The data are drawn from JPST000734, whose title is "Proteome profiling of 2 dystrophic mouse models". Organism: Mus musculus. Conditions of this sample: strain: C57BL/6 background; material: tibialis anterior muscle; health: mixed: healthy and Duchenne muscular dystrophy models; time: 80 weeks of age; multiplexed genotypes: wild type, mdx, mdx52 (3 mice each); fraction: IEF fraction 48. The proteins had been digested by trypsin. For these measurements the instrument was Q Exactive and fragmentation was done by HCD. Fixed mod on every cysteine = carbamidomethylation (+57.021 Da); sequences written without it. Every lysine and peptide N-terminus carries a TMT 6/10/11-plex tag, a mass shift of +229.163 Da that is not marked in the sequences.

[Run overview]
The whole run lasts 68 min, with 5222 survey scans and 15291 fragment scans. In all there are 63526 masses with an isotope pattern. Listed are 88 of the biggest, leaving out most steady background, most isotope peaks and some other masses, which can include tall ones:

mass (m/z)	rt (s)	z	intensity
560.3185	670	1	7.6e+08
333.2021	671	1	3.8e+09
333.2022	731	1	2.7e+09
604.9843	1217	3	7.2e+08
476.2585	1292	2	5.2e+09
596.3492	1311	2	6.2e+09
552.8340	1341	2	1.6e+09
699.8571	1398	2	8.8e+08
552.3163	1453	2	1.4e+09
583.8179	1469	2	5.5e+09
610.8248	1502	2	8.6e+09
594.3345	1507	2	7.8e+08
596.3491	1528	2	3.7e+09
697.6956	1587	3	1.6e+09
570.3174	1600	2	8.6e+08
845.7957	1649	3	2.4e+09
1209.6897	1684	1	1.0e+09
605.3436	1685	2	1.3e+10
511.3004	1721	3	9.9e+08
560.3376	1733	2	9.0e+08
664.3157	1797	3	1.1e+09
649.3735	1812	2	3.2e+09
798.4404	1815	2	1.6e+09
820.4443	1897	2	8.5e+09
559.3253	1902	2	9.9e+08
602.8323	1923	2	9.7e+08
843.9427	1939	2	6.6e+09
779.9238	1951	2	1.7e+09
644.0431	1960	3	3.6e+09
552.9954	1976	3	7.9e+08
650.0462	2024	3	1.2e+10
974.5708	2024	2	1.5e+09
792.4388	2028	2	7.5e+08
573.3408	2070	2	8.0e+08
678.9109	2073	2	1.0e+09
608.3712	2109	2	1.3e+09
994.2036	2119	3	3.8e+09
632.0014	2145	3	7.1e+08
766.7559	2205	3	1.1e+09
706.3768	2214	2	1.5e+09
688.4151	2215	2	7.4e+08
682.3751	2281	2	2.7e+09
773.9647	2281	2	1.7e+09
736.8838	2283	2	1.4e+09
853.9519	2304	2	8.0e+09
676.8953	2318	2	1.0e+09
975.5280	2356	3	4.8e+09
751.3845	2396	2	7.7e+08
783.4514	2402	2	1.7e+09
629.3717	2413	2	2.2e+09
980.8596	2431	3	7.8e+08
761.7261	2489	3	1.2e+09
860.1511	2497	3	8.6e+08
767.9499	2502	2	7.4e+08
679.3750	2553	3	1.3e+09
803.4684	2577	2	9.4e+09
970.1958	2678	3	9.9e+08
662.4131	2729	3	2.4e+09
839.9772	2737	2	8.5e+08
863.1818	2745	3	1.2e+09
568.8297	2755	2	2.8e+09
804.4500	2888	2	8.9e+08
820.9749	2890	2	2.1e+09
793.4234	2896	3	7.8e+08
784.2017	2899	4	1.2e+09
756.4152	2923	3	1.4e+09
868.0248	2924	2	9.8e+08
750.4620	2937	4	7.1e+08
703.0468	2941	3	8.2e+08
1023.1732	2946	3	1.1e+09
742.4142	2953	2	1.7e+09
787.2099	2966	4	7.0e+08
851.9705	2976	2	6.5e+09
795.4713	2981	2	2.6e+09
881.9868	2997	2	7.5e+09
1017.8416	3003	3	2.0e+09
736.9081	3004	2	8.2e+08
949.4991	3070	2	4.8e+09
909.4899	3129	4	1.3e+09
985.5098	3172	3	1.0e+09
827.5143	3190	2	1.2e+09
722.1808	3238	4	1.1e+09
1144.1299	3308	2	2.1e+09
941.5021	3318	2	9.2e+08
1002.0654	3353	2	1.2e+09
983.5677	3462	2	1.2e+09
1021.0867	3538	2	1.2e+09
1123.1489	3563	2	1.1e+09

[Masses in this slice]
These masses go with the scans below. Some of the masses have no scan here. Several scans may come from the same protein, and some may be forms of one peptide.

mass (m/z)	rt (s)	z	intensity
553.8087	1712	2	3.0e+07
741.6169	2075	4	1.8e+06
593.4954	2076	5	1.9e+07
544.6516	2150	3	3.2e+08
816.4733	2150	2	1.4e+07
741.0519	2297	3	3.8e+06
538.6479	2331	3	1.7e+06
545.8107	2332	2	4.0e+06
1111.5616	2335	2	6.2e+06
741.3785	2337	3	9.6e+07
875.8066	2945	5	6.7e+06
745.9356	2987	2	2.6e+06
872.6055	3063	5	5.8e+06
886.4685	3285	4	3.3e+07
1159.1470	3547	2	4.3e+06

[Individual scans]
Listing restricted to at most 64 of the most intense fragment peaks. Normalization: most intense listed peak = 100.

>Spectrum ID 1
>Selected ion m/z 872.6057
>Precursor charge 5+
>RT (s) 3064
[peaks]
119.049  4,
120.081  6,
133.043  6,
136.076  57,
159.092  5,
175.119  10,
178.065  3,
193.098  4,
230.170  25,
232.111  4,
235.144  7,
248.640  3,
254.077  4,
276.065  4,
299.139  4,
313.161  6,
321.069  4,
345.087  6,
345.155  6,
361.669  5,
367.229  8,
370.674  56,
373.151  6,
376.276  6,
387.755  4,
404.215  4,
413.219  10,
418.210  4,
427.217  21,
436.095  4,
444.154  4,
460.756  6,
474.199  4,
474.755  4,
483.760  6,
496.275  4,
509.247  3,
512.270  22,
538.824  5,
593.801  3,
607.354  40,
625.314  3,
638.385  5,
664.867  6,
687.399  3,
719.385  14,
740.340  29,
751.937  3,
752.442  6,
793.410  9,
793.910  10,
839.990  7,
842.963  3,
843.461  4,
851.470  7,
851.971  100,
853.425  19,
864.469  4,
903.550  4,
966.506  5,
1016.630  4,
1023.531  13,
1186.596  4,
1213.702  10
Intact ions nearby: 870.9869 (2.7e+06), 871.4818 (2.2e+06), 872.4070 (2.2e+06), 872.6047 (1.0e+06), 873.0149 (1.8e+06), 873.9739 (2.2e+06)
Suggested sequence: HEEDLLGYYVDCCVAGTNMWEPCN(deam)HKPIGYNR selected as M+2
Certainty: 90%
Protein: Myomesin 2 (Myom2, Q14BI5)
What each peak is: 133.043: imm. C(cam), 136.076: imm. Y, 159.092: imm. W, 175.119: y(1), 230.170: whole tag, 248.640: b(2)^2, 276.065: internal DC, 313.161: b(3)^2, 321.069: internal CC, 361.669: b(4)-H2O^2, 367.229: b(1), 370.674: b(4)^2, 418.210: b(5)-H2O^2, 427.217: b(5)^2, 436.095: internal DCC, 474.755: b(6)-H2O^2, 483.760: b(6)^2, 496.275: b(2), 509.247: y(4), 512.270: b(7)^2, 538.824: y(7)^2, 593.801: b(8)^2, 607.354: y(8)^2, 625.314: b(3), 664.867: y(9)^2, 719.385: y(6), 740.340: b(4), 793.410: y(11)^2, 793.910: y(11)^2 iso1, 853.425: b(5), 966.506: b(6), 1023.531: b(7), 1186.596: b(8), 1213.702: y(8)

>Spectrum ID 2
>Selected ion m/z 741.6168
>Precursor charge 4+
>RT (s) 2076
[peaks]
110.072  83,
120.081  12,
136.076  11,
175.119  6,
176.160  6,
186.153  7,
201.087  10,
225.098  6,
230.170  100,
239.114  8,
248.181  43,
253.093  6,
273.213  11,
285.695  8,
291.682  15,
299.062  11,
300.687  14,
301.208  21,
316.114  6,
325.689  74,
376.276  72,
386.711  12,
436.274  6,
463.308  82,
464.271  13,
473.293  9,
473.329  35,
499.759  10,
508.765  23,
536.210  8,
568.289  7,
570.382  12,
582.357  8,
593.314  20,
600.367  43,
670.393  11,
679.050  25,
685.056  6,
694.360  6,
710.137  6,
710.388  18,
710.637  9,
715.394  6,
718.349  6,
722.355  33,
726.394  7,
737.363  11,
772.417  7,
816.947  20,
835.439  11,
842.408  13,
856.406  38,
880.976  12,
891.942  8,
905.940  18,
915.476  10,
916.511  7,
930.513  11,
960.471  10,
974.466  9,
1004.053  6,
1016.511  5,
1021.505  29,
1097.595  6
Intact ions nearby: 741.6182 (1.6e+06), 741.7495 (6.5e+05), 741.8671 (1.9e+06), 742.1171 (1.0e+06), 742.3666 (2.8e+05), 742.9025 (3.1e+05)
Suggested sequence: AYEEIADEERFEVHTE(me)GDHSK
Certainty: 90%
Protein: Myomesin 2 (Myom2, Q14BI5)
What each peak is: 110.072: imm. H, 120.081: imm. F, 136.076: imm. Y, 201.087: internal E(me)G, 225.098: internal HS, 230.170: whole tag, 239.114: internal HT, 253.093: internal DH, 273.213: a(1), 291.682: y(3)-H2O^2, 300.687: y(3)^2, 301.208: b(1), 316.114: internal ADE, 376.276: y(1), 386.711: y(5)^2, 436.274: a(2), 463.308: y(2), 464.271: b(2), 499.759: y(7)-H2O^2, 508.765: y(7)^2, 568.289: y(8)-H2O^2, 582.357: y(3)-H2O, 593.314: b(3), 600.367: y(3), 694.360: a(4), 715.394: y(4), 718.349: b(10)^2, 722.355: b(4), 737.363: prec-NH3^4, 772.417: y(5), 835.439: b(5), 856.406: b(12)^2, 905.940: b(13)^2, 915.476: y(6), 974.466: b(14)^2, 1021.505: b(7)

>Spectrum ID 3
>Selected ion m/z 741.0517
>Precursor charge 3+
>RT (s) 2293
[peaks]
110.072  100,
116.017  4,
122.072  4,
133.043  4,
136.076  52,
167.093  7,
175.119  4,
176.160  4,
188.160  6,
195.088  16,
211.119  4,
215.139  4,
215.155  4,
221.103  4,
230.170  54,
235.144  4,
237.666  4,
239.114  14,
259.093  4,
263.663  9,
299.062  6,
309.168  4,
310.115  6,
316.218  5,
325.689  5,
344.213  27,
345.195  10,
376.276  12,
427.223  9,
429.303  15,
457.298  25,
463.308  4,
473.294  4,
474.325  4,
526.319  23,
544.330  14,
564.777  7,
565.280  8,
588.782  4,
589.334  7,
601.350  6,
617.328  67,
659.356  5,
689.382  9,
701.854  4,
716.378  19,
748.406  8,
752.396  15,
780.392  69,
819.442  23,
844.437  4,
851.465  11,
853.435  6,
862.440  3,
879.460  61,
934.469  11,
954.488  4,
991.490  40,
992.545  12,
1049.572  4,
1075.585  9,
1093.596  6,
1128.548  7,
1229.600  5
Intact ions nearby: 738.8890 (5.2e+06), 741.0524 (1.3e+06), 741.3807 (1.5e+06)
Suggested sequence: NICYVITHGDAKDQE
Certainty: 99%
Protein: Myosin regulatory light chain 11 (Myl11, P97457)
What each peak is: 110.072: imm. H, 133.043: imm. C(cam), 136.076: imm. Y, 167.093: internal HG-CO, 195.088: internal HG, 211.119: internal TH-CO, 215.139: internal IT, 221.103: internal TH-H2O, 230.170: whole tag, 239.114: internal TH, 259.093: y(2)-NH3, 310.115: internal HGD, 316.218: a(1), 344.213: b(1), 429.303: a(2), 457.298: b(2), 473.294: internal KD, 544.330: internal DAK, 564.777: y(8)^2, 565.280: y(8)^2 iso1, 589.334: a(3), 601.350: internal KDQ, 617.328: b(3), 659.356: internal DAKD, 701.854: b(10)^2, 748.406: y(4), 752.396: a(4), 780.392: b(4), 819.442: y(5), 851.465: a(5), 862.440: b(5)-NH3, 879.460: b(5), 934.469: y(6), 991.490: y(7), 992.545: b(6), 1075.585: b(7)-H2O, 1093.596: b(7), 1128.548: y(8), 1229.600: y(9)

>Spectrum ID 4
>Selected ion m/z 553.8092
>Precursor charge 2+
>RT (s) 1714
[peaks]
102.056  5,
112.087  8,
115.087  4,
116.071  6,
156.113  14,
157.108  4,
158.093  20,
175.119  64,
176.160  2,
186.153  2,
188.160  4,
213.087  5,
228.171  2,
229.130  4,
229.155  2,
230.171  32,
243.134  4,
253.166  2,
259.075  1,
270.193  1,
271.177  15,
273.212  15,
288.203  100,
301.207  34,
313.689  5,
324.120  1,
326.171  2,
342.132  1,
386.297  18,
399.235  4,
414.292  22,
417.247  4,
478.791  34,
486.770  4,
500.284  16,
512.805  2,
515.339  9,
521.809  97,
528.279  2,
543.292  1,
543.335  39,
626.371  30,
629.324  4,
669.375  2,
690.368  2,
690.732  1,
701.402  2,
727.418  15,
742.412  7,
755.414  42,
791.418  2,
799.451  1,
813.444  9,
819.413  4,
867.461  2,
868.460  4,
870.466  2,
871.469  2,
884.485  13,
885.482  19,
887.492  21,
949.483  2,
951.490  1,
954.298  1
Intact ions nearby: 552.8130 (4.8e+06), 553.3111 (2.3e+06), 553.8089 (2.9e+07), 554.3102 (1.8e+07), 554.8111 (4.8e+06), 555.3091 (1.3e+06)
Suggested sequence: AIEM(ox)ELR
Certainty: 99%
Protein: Dynactin subunit 1 (Dctn1, O08788)
What each peak is: 102.056: imm. E, 112.087: imm. R-NH3, 157.108: y(1)-H2O, 158.093: y(1)-NH3, 175.119: y(1), 230.171: whole tag, 243.134: internal IE, 270.193: y(2)-H2O, 271.177: y(2)-NH3, 273.212: a(1), 288.203: y(2), 301.207: b(1), 386.297: a(2), 399.235: y(3)-H2O, 414.292: b(2), 417.247: y(3), 500.284: y(4)-CH4SO, 515.339: a(3), 521.809: prec-CH4SO^2, 543.335: b(3), 626.371: b(4)-CH4SO, 629.324: y(5)-CH4SO, 690.368: b(4), 742.412: y(6)-CH4SO, 755.414: b(5)-CH4SO, 791.418: a(5), 819.413: b(5)

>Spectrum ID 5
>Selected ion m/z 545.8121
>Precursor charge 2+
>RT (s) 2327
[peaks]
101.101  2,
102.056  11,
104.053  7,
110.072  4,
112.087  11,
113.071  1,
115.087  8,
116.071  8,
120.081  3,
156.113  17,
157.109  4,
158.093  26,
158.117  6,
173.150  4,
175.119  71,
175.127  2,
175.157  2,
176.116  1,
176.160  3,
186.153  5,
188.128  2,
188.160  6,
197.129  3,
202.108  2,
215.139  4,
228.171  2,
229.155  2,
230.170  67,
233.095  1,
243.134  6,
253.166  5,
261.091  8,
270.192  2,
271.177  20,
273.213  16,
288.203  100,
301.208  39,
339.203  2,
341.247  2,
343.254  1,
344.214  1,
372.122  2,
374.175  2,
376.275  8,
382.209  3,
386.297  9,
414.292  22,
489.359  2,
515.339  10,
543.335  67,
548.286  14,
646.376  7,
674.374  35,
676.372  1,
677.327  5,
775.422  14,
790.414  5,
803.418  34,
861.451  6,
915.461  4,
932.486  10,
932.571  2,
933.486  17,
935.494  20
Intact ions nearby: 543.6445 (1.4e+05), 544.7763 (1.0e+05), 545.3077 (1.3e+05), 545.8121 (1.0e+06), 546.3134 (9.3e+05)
Relative to scan 4, the neutral mass is about 15.99 Da lighter. Shared peaks include scan 4's b(1), b(2), b(3), y(1) and y(2). Moved by the same mass: that scan's b(4) to 674.374, b(5) to 803.418.
Suggested sequence: AIEMELR
Certainty: 99%
Protein: Dynactin subunit 1 (Dctn1, O08788)
What each peak is: 102.056: imm. E, 104.053: imm. M, 112.087: imm. R-NH3, 157.109: y(1)-H2O, 158.093: y(1)-NH3, 175.119: y(1), 215.139: internal IE-CO, 230.170: whole tag, 233.095: internal EM-CO, 243.134: internal IE, 261.091: internal EM, 270.192: y(2)-H2O, 271.177: y(2)-NH3, 273.213: a(1), 288.203: y(2), 301.208: b(1), 374.175: internal IEM, 386.297: a(2), 414.292: b(2), 515.339: a(3), 543.335: b(3), 548.286: y(4), 646.376: a(4), 674.374: b(4), 677.327: y(5), 775.422: a(5), 790.414: y(6), 803.418: b(5)

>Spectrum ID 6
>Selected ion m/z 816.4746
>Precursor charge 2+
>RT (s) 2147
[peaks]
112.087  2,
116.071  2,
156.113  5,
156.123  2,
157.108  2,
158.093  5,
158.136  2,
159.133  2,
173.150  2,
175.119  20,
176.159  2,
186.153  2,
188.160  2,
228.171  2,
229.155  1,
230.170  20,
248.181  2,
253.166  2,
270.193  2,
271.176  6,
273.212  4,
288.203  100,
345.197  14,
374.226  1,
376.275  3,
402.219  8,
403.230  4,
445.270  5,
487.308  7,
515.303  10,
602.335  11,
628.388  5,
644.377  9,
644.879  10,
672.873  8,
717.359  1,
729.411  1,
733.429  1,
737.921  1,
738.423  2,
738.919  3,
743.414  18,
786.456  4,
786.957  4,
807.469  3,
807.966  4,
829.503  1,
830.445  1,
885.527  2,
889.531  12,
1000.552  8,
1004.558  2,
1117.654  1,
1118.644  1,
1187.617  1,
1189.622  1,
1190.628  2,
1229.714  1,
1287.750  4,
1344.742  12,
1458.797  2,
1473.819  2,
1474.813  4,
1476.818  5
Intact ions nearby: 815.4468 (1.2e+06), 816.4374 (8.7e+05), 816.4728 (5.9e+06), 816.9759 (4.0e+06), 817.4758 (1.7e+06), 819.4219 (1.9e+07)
Suggested sequence: DGIIDKEDLR
Certainty: 99%
Protein: Myosin regulatory light chain 11 (Myl11, P97457)
What each peak is: 112.087: imm. R-NH3, 157.108: y(1)-H2O, 158.093: y(1)-NH3, 175.119: y(1), 230.170: whole tag, 270.193: y(2)-H2O, 271.176: y(2)-NH3, 288.203: y(2), 345.197: b(1), 374.226: a(2), 402.219: b(2), 403.230: y(3), 445.270: y(5)^2, 487.308: a(3), 515.303: b(3), 602.335: internal DKE, 628.388: b(4), 644.377: y(9)^2, 644.879: y(9)^2 iso1, 672.873: b(8)^2, 717.359: internal DKED, 729.411: b(9)^2, 743.414: b(5), 807.469: prec-H2O^2, 807.966: prec-NH3^2, 889.531: y(5), 1004.558: y(6), 1229.714: b(7), 1287.750: y(9), 1344.742: b(8)

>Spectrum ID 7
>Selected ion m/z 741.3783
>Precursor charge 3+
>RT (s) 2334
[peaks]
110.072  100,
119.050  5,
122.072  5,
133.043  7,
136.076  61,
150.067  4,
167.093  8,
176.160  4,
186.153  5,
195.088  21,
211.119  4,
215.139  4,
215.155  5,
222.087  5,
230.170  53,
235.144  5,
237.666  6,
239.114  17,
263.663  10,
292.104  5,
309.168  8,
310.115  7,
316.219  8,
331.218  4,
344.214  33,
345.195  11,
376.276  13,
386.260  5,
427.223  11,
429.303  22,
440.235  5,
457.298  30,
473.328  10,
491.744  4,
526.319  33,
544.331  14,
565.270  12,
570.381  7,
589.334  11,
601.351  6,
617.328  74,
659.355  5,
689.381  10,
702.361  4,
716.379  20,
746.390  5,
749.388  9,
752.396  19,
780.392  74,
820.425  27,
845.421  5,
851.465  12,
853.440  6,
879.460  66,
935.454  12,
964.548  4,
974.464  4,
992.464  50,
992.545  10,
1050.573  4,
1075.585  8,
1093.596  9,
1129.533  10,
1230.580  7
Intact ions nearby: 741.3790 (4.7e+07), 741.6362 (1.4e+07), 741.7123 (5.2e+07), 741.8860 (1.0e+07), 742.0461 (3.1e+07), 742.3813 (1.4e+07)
Compared with scan 3, the neutral mass is about 0.98 Da heavier. Recurring here: scan 3's b(1), b(2), b(3), b(4), b(5), b(6) and b(7). Moved by the same mass, divided by the ion's charge: scan 3's y(4) to 749.388, y(5) to 820.425, y(6) to 935.454, y(8) to 1129.533, y(8)^2 to 565.270.
Suggested sequence: NICYVITHGDAKDQ(deam)E
Certainty: 95%
Protein: Myosin regulatory light chain 11 (Myl11, P97457)
What each peak is: 110.072: imm. H, 133.043: imm. C(cam), 136.076: imm. Y, 167.093: internal HG-CO, 195.088: internal HG, 211.119: internal TH-CO, 215.139: internal IT, 230.170: whole tag, 239.114: internal TH, 310.115: internal HGD, 316.219: a(1), 344.214: b(1), 429.303: a(2), 457.298: b(2), 544.331: internal DAK, 565.270: y(8)^2, 589.334: a(3), 601.351: internal GDAK, 617.328: b(3), 659.355: internal DAKD, 749.388: y(4), 752.396: a(4), 780.392: b(4), 820.425: y(5), 851.465: a(5), 879.460: b(5), 935.454: y(6), 964.548: a(6), 974.464: y(7)-H2O, 992.545: b(6), 1075.585: b(7)-H2O, 1093.596: b(7), 1129.533: y(8), 1230.580: y(9)

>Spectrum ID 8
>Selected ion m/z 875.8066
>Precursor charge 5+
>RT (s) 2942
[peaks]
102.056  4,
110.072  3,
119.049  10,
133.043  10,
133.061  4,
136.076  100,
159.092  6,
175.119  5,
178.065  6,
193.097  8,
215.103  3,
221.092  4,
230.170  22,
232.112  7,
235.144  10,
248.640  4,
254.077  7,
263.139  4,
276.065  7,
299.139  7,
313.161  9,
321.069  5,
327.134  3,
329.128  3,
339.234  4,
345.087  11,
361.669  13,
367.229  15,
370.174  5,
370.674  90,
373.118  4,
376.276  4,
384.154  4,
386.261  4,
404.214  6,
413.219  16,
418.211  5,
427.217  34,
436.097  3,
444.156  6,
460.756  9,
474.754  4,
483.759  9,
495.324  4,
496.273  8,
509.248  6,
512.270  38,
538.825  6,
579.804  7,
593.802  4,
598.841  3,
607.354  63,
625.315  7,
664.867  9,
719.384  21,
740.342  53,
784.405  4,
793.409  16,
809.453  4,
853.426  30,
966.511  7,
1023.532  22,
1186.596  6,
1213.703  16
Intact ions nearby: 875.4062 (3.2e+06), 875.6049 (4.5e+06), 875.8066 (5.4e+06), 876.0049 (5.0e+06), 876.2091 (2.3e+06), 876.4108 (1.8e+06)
Suggested sequence: HEEDLLGYYVDCCVAGTNM(ox)WEPCN(deam)HKPIGYNR selected as M+2
Certainty: 90%
Protein: Myomesin 2 (Myom2, Q14BI5)
What each peak is: 102.056: imm. E, 110.072: imm. H, 133.043: imm. C(cam), 136.076: imm. Y, 159.092: imm. W, 175.119: y(1), 193.097: internal GY-CO, 215.103: internal VD, 221.092: internal GY, 230.170: whole tag, 235.144: internal YV-CO, 248.640: b(2)^2, 263.139: internal YV, 276.065: internal DC, 299.139: internal YY-CO, 313.161: b(3)^2, 321.069: internal CC, 327.134: internal YY, 339.234: a(1), 361.669: b(4)-H2O^2, 367.229: b(1), 370.674: b(4)^2, 373.118: internal PCN(deam), 384.154: internal GYY, 418.211: b(5)-H2O^2, 427.217: b(5)^2, 436.097: internal DCC, 474.754: b(6)-H2O^2, 483.759: b(6)^2, 495.324: internal HK, 496.273: b(2), 509.248: y(4), 512.270: b(7)^2, 538.825: y(7)^2, 593.802: b(8)^2, 598.841: y(8)-NH3^2, 607.354: y(8)^2, 625.315: b(3), 664.867: y(9)^2, 719.384: y(6), 740.342: b(4), 793.409: y(11)^2, 853.426: b(5), 966.511: b(6), 1023.532: b(7), 1186.596: b(8), 1213.703: y(8)

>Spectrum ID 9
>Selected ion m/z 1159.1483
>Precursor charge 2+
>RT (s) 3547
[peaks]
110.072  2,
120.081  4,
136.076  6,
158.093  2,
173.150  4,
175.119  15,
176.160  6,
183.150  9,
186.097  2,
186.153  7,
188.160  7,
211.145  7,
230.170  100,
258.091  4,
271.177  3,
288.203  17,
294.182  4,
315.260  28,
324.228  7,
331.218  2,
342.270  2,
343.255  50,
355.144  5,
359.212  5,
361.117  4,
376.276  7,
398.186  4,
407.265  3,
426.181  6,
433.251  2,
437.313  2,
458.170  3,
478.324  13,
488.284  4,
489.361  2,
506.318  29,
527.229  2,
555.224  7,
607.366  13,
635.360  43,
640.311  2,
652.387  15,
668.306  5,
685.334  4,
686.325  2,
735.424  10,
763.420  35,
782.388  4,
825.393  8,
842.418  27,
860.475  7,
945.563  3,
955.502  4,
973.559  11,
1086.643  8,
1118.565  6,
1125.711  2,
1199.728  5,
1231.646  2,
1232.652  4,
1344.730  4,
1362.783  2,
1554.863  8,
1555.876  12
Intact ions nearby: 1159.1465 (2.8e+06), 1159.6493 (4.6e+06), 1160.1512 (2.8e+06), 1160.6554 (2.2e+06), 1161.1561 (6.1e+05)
Suggested sequence: LYEQPILIYIPPCAELR
Certainty: 99%
Protein: Acetyl-CoA carboxylase 2 (Acacb, E9Q4Z2)
What each peak is: 136.076: imm. Y, 158.093: y(1)-NH3, 175.119: y(1), 183.150: internal PI-CO, 211.145: internal PI, 230.170: whole tag, 258.091: internal PC, 271.177: y(2)-NH3, 288.203: y(2), 315.260: a(1), 324.228: internal PIL, 343.255: b(1), 355.144: internal PPC, 361.117: internal CAE, 426.181: internal PPCA, 437.313: internal PILI, 458.170: internal PCAE, 478.324: a(2), 488.284: y(4), 506.318: b(2), 555.224: internal PPCAE, 607.366: a(3), 635.360: b(3), 668.306: internal PPCAEL, 735.424: a(4), 763.420: b(4), 825.393: y(7)-NH3, 842.418: y(7), 860.475: b(5), 945.563: a(6), 955.502: y(8), 973.559: b(6), 1086.643: b(7), 1118.565: y(9), 1199.728: b(8), 1231.646: y(10), 1344.730: y(11), 1362.783: b(9), 1554.863: y(13), 1555.876: y(13) iso1

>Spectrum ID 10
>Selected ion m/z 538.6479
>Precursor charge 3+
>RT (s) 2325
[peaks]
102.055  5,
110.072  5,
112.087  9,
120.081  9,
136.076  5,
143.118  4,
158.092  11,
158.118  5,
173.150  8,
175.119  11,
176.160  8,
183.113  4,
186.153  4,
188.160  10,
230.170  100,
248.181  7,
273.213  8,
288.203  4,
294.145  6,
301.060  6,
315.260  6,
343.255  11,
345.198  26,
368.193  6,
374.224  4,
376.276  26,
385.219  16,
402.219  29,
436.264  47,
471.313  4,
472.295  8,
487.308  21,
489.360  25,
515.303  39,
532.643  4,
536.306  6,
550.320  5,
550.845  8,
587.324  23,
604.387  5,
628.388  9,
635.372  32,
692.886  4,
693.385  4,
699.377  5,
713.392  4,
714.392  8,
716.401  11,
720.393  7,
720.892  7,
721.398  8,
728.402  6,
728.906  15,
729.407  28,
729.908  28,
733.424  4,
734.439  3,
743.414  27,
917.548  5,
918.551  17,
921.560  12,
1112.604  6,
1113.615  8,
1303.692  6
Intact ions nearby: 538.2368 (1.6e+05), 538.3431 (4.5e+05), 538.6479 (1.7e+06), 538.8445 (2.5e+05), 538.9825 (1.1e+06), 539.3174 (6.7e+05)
Relative to scan 6, this peptide measures about 18.01 Da lighter. Shared peaks include that scan's b(1), b(2), b(3), b(4), b(5), y(1) and y(2). Moved by the same mass, divided by the ion's charge: that scan's y(3) to 385.219, y(5)^2 to 436.264, y(9)^2 to 635.372.
Suggested sequence: DGIIDKED(-h2o)LR
Certainty: 90%
Protein: Myosin regulatory light chain 11 (Myl11, P97457)
What each peak is: 102.055: imm. E, 112.087: imm. R-NH3, 158.092: y(1)-NH3, 175.119: y(1), 230.170: whole tag, 288.203: y(2), 345.198: b(1), 368.193: y(3)-NH3, 374.224: a(2), 385.219: y(3), 402.219: b(2), 436.264: y(5)^2, 487.308: a(3), 515.303: b(3), 532.643: prec-H2O^3, 550.320: y(7)^2, 550.845: b(6)^2, 628.388: b(4), 635.372: y(9)^2, 743.414: b(5)

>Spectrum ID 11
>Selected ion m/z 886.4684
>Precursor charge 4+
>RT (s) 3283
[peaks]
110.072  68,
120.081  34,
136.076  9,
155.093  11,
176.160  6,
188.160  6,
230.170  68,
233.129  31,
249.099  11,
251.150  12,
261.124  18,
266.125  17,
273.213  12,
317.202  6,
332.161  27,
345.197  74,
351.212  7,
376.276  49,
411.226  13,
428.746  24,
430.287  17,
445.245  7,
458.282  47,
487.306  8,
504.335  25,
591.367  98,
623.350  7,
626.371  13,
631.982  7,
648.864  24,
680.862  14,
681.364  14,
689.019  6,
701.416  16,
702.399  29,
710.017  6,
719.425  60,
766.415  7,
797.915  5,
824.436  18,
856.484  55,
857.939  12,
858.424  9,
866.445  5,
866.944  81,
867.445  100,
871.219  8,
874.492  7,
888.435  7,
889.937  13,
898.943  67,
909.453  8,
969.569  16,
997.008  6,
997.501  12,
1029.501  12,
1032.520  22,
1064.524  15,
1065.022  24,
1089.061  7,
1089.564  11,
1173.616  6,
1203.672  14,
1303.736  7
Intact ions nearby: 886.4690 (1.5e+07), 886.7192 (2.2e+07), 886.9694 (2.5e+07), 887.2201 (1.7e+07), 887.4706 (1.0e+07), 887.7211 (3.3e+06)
Suggested sequence: DLPAM(ox)DKDSFSDPYAIVSFLHQSQK
Certainty: 99%
Protein: Dysferlin (Dysf, Q9ESD7)
What each peak is: 110.072: imm. H, 120.081: imm. F, 136.076: imm. Y, 230.170: whole tag, 233.129: internal PY-CO, 251.150: internal LH, 261.124: internal PY, 266.125: internal HQ, 317.202: a(1), 332.161: internal PYA, 345.197: b(1), 351.212: y(4)-H2O^2, 376.276: y(1), 428.746: y(5)^2, 430.287: a(2), 445.245: internal PYAI, 458.282: b(2), 487.306: y(2)-NH3, 504.335: y(2), 591.367: y(3), 623.350: b(7)^2, 626.371: b(4), 680.862: b(8)^2, 681.364: b(8)^2 iso1, 701.416: y(4)-H2O, 702.399: y(4)-NH3, 719.425: y(4), 797.915: b(10)^2, 824.436: b(6)-CH4SO, 856.484: y(5), 888.435: b(6), 889.937: b(12)-H2O^2, 898.943: b(12)^2, 969.569: y(6), 1064.524: b(15)^2, 1065.022: b(15)^2 iso1, 1203.672: y(8)

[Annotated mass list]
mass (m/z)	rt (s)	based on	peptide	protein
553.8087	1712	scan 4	AIEM(ox)ELR	Dctn1
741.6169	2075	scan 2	AYEEIADEERFEVHTE(me)GDHSK	Myom2
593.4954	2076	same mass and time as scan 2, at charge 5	AYEEIADEERFEVHTE(me)GDHSK	Myom2
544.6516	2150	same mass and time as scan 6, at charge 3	DGIIDKEDLR	Myl11
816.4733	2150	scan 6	DGIIDKEDLR	Myl11
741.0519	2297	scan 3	NICYVITHGDAKDQE	Myl11
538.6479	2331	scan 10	DGIIDKED(-h2o)LR	Myl11
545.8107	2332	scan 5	AIEMELR	Dctn1
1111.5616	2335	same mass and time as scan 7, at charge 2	NICYVITHGDAKDQ(deam)E	Myl11
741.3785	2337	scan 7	NICYVITHGDAKDQ(deam)E	Myl11
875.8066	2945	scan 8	HEEDLLGYYVDCCVAGTNM(ox)WEPCN(deam)HKPIGYNR selected as M+2	Myom2
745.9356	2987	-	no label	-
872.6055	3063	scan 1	HEEDLLGYYVDCCVAGTNMWEPCN(deam)HKPIGYNR selected as M+2	Myom2
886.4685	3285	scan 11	DLPAM(ox)DKDSFSDPYAIVSFLHQSQK	Dysf
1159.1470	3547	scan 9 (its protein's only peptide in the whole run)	LYEQPILIYIPPCAELR	Acacb (rests on one peptide)

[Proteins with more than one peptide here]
- Scans 1, 2 and 8: 2 peptides of Myomesin 2 (Myom2, Q14BI5). These scans cover residues 637-668 and 946-966 of its 1463 residues.
- Scans 3, 6, 7 and 10: 2 peptides of Myosin regulatory light chain 11 (Myl11, P97457). These scans cover residues 42-51 and 155-169 of its 169 residues.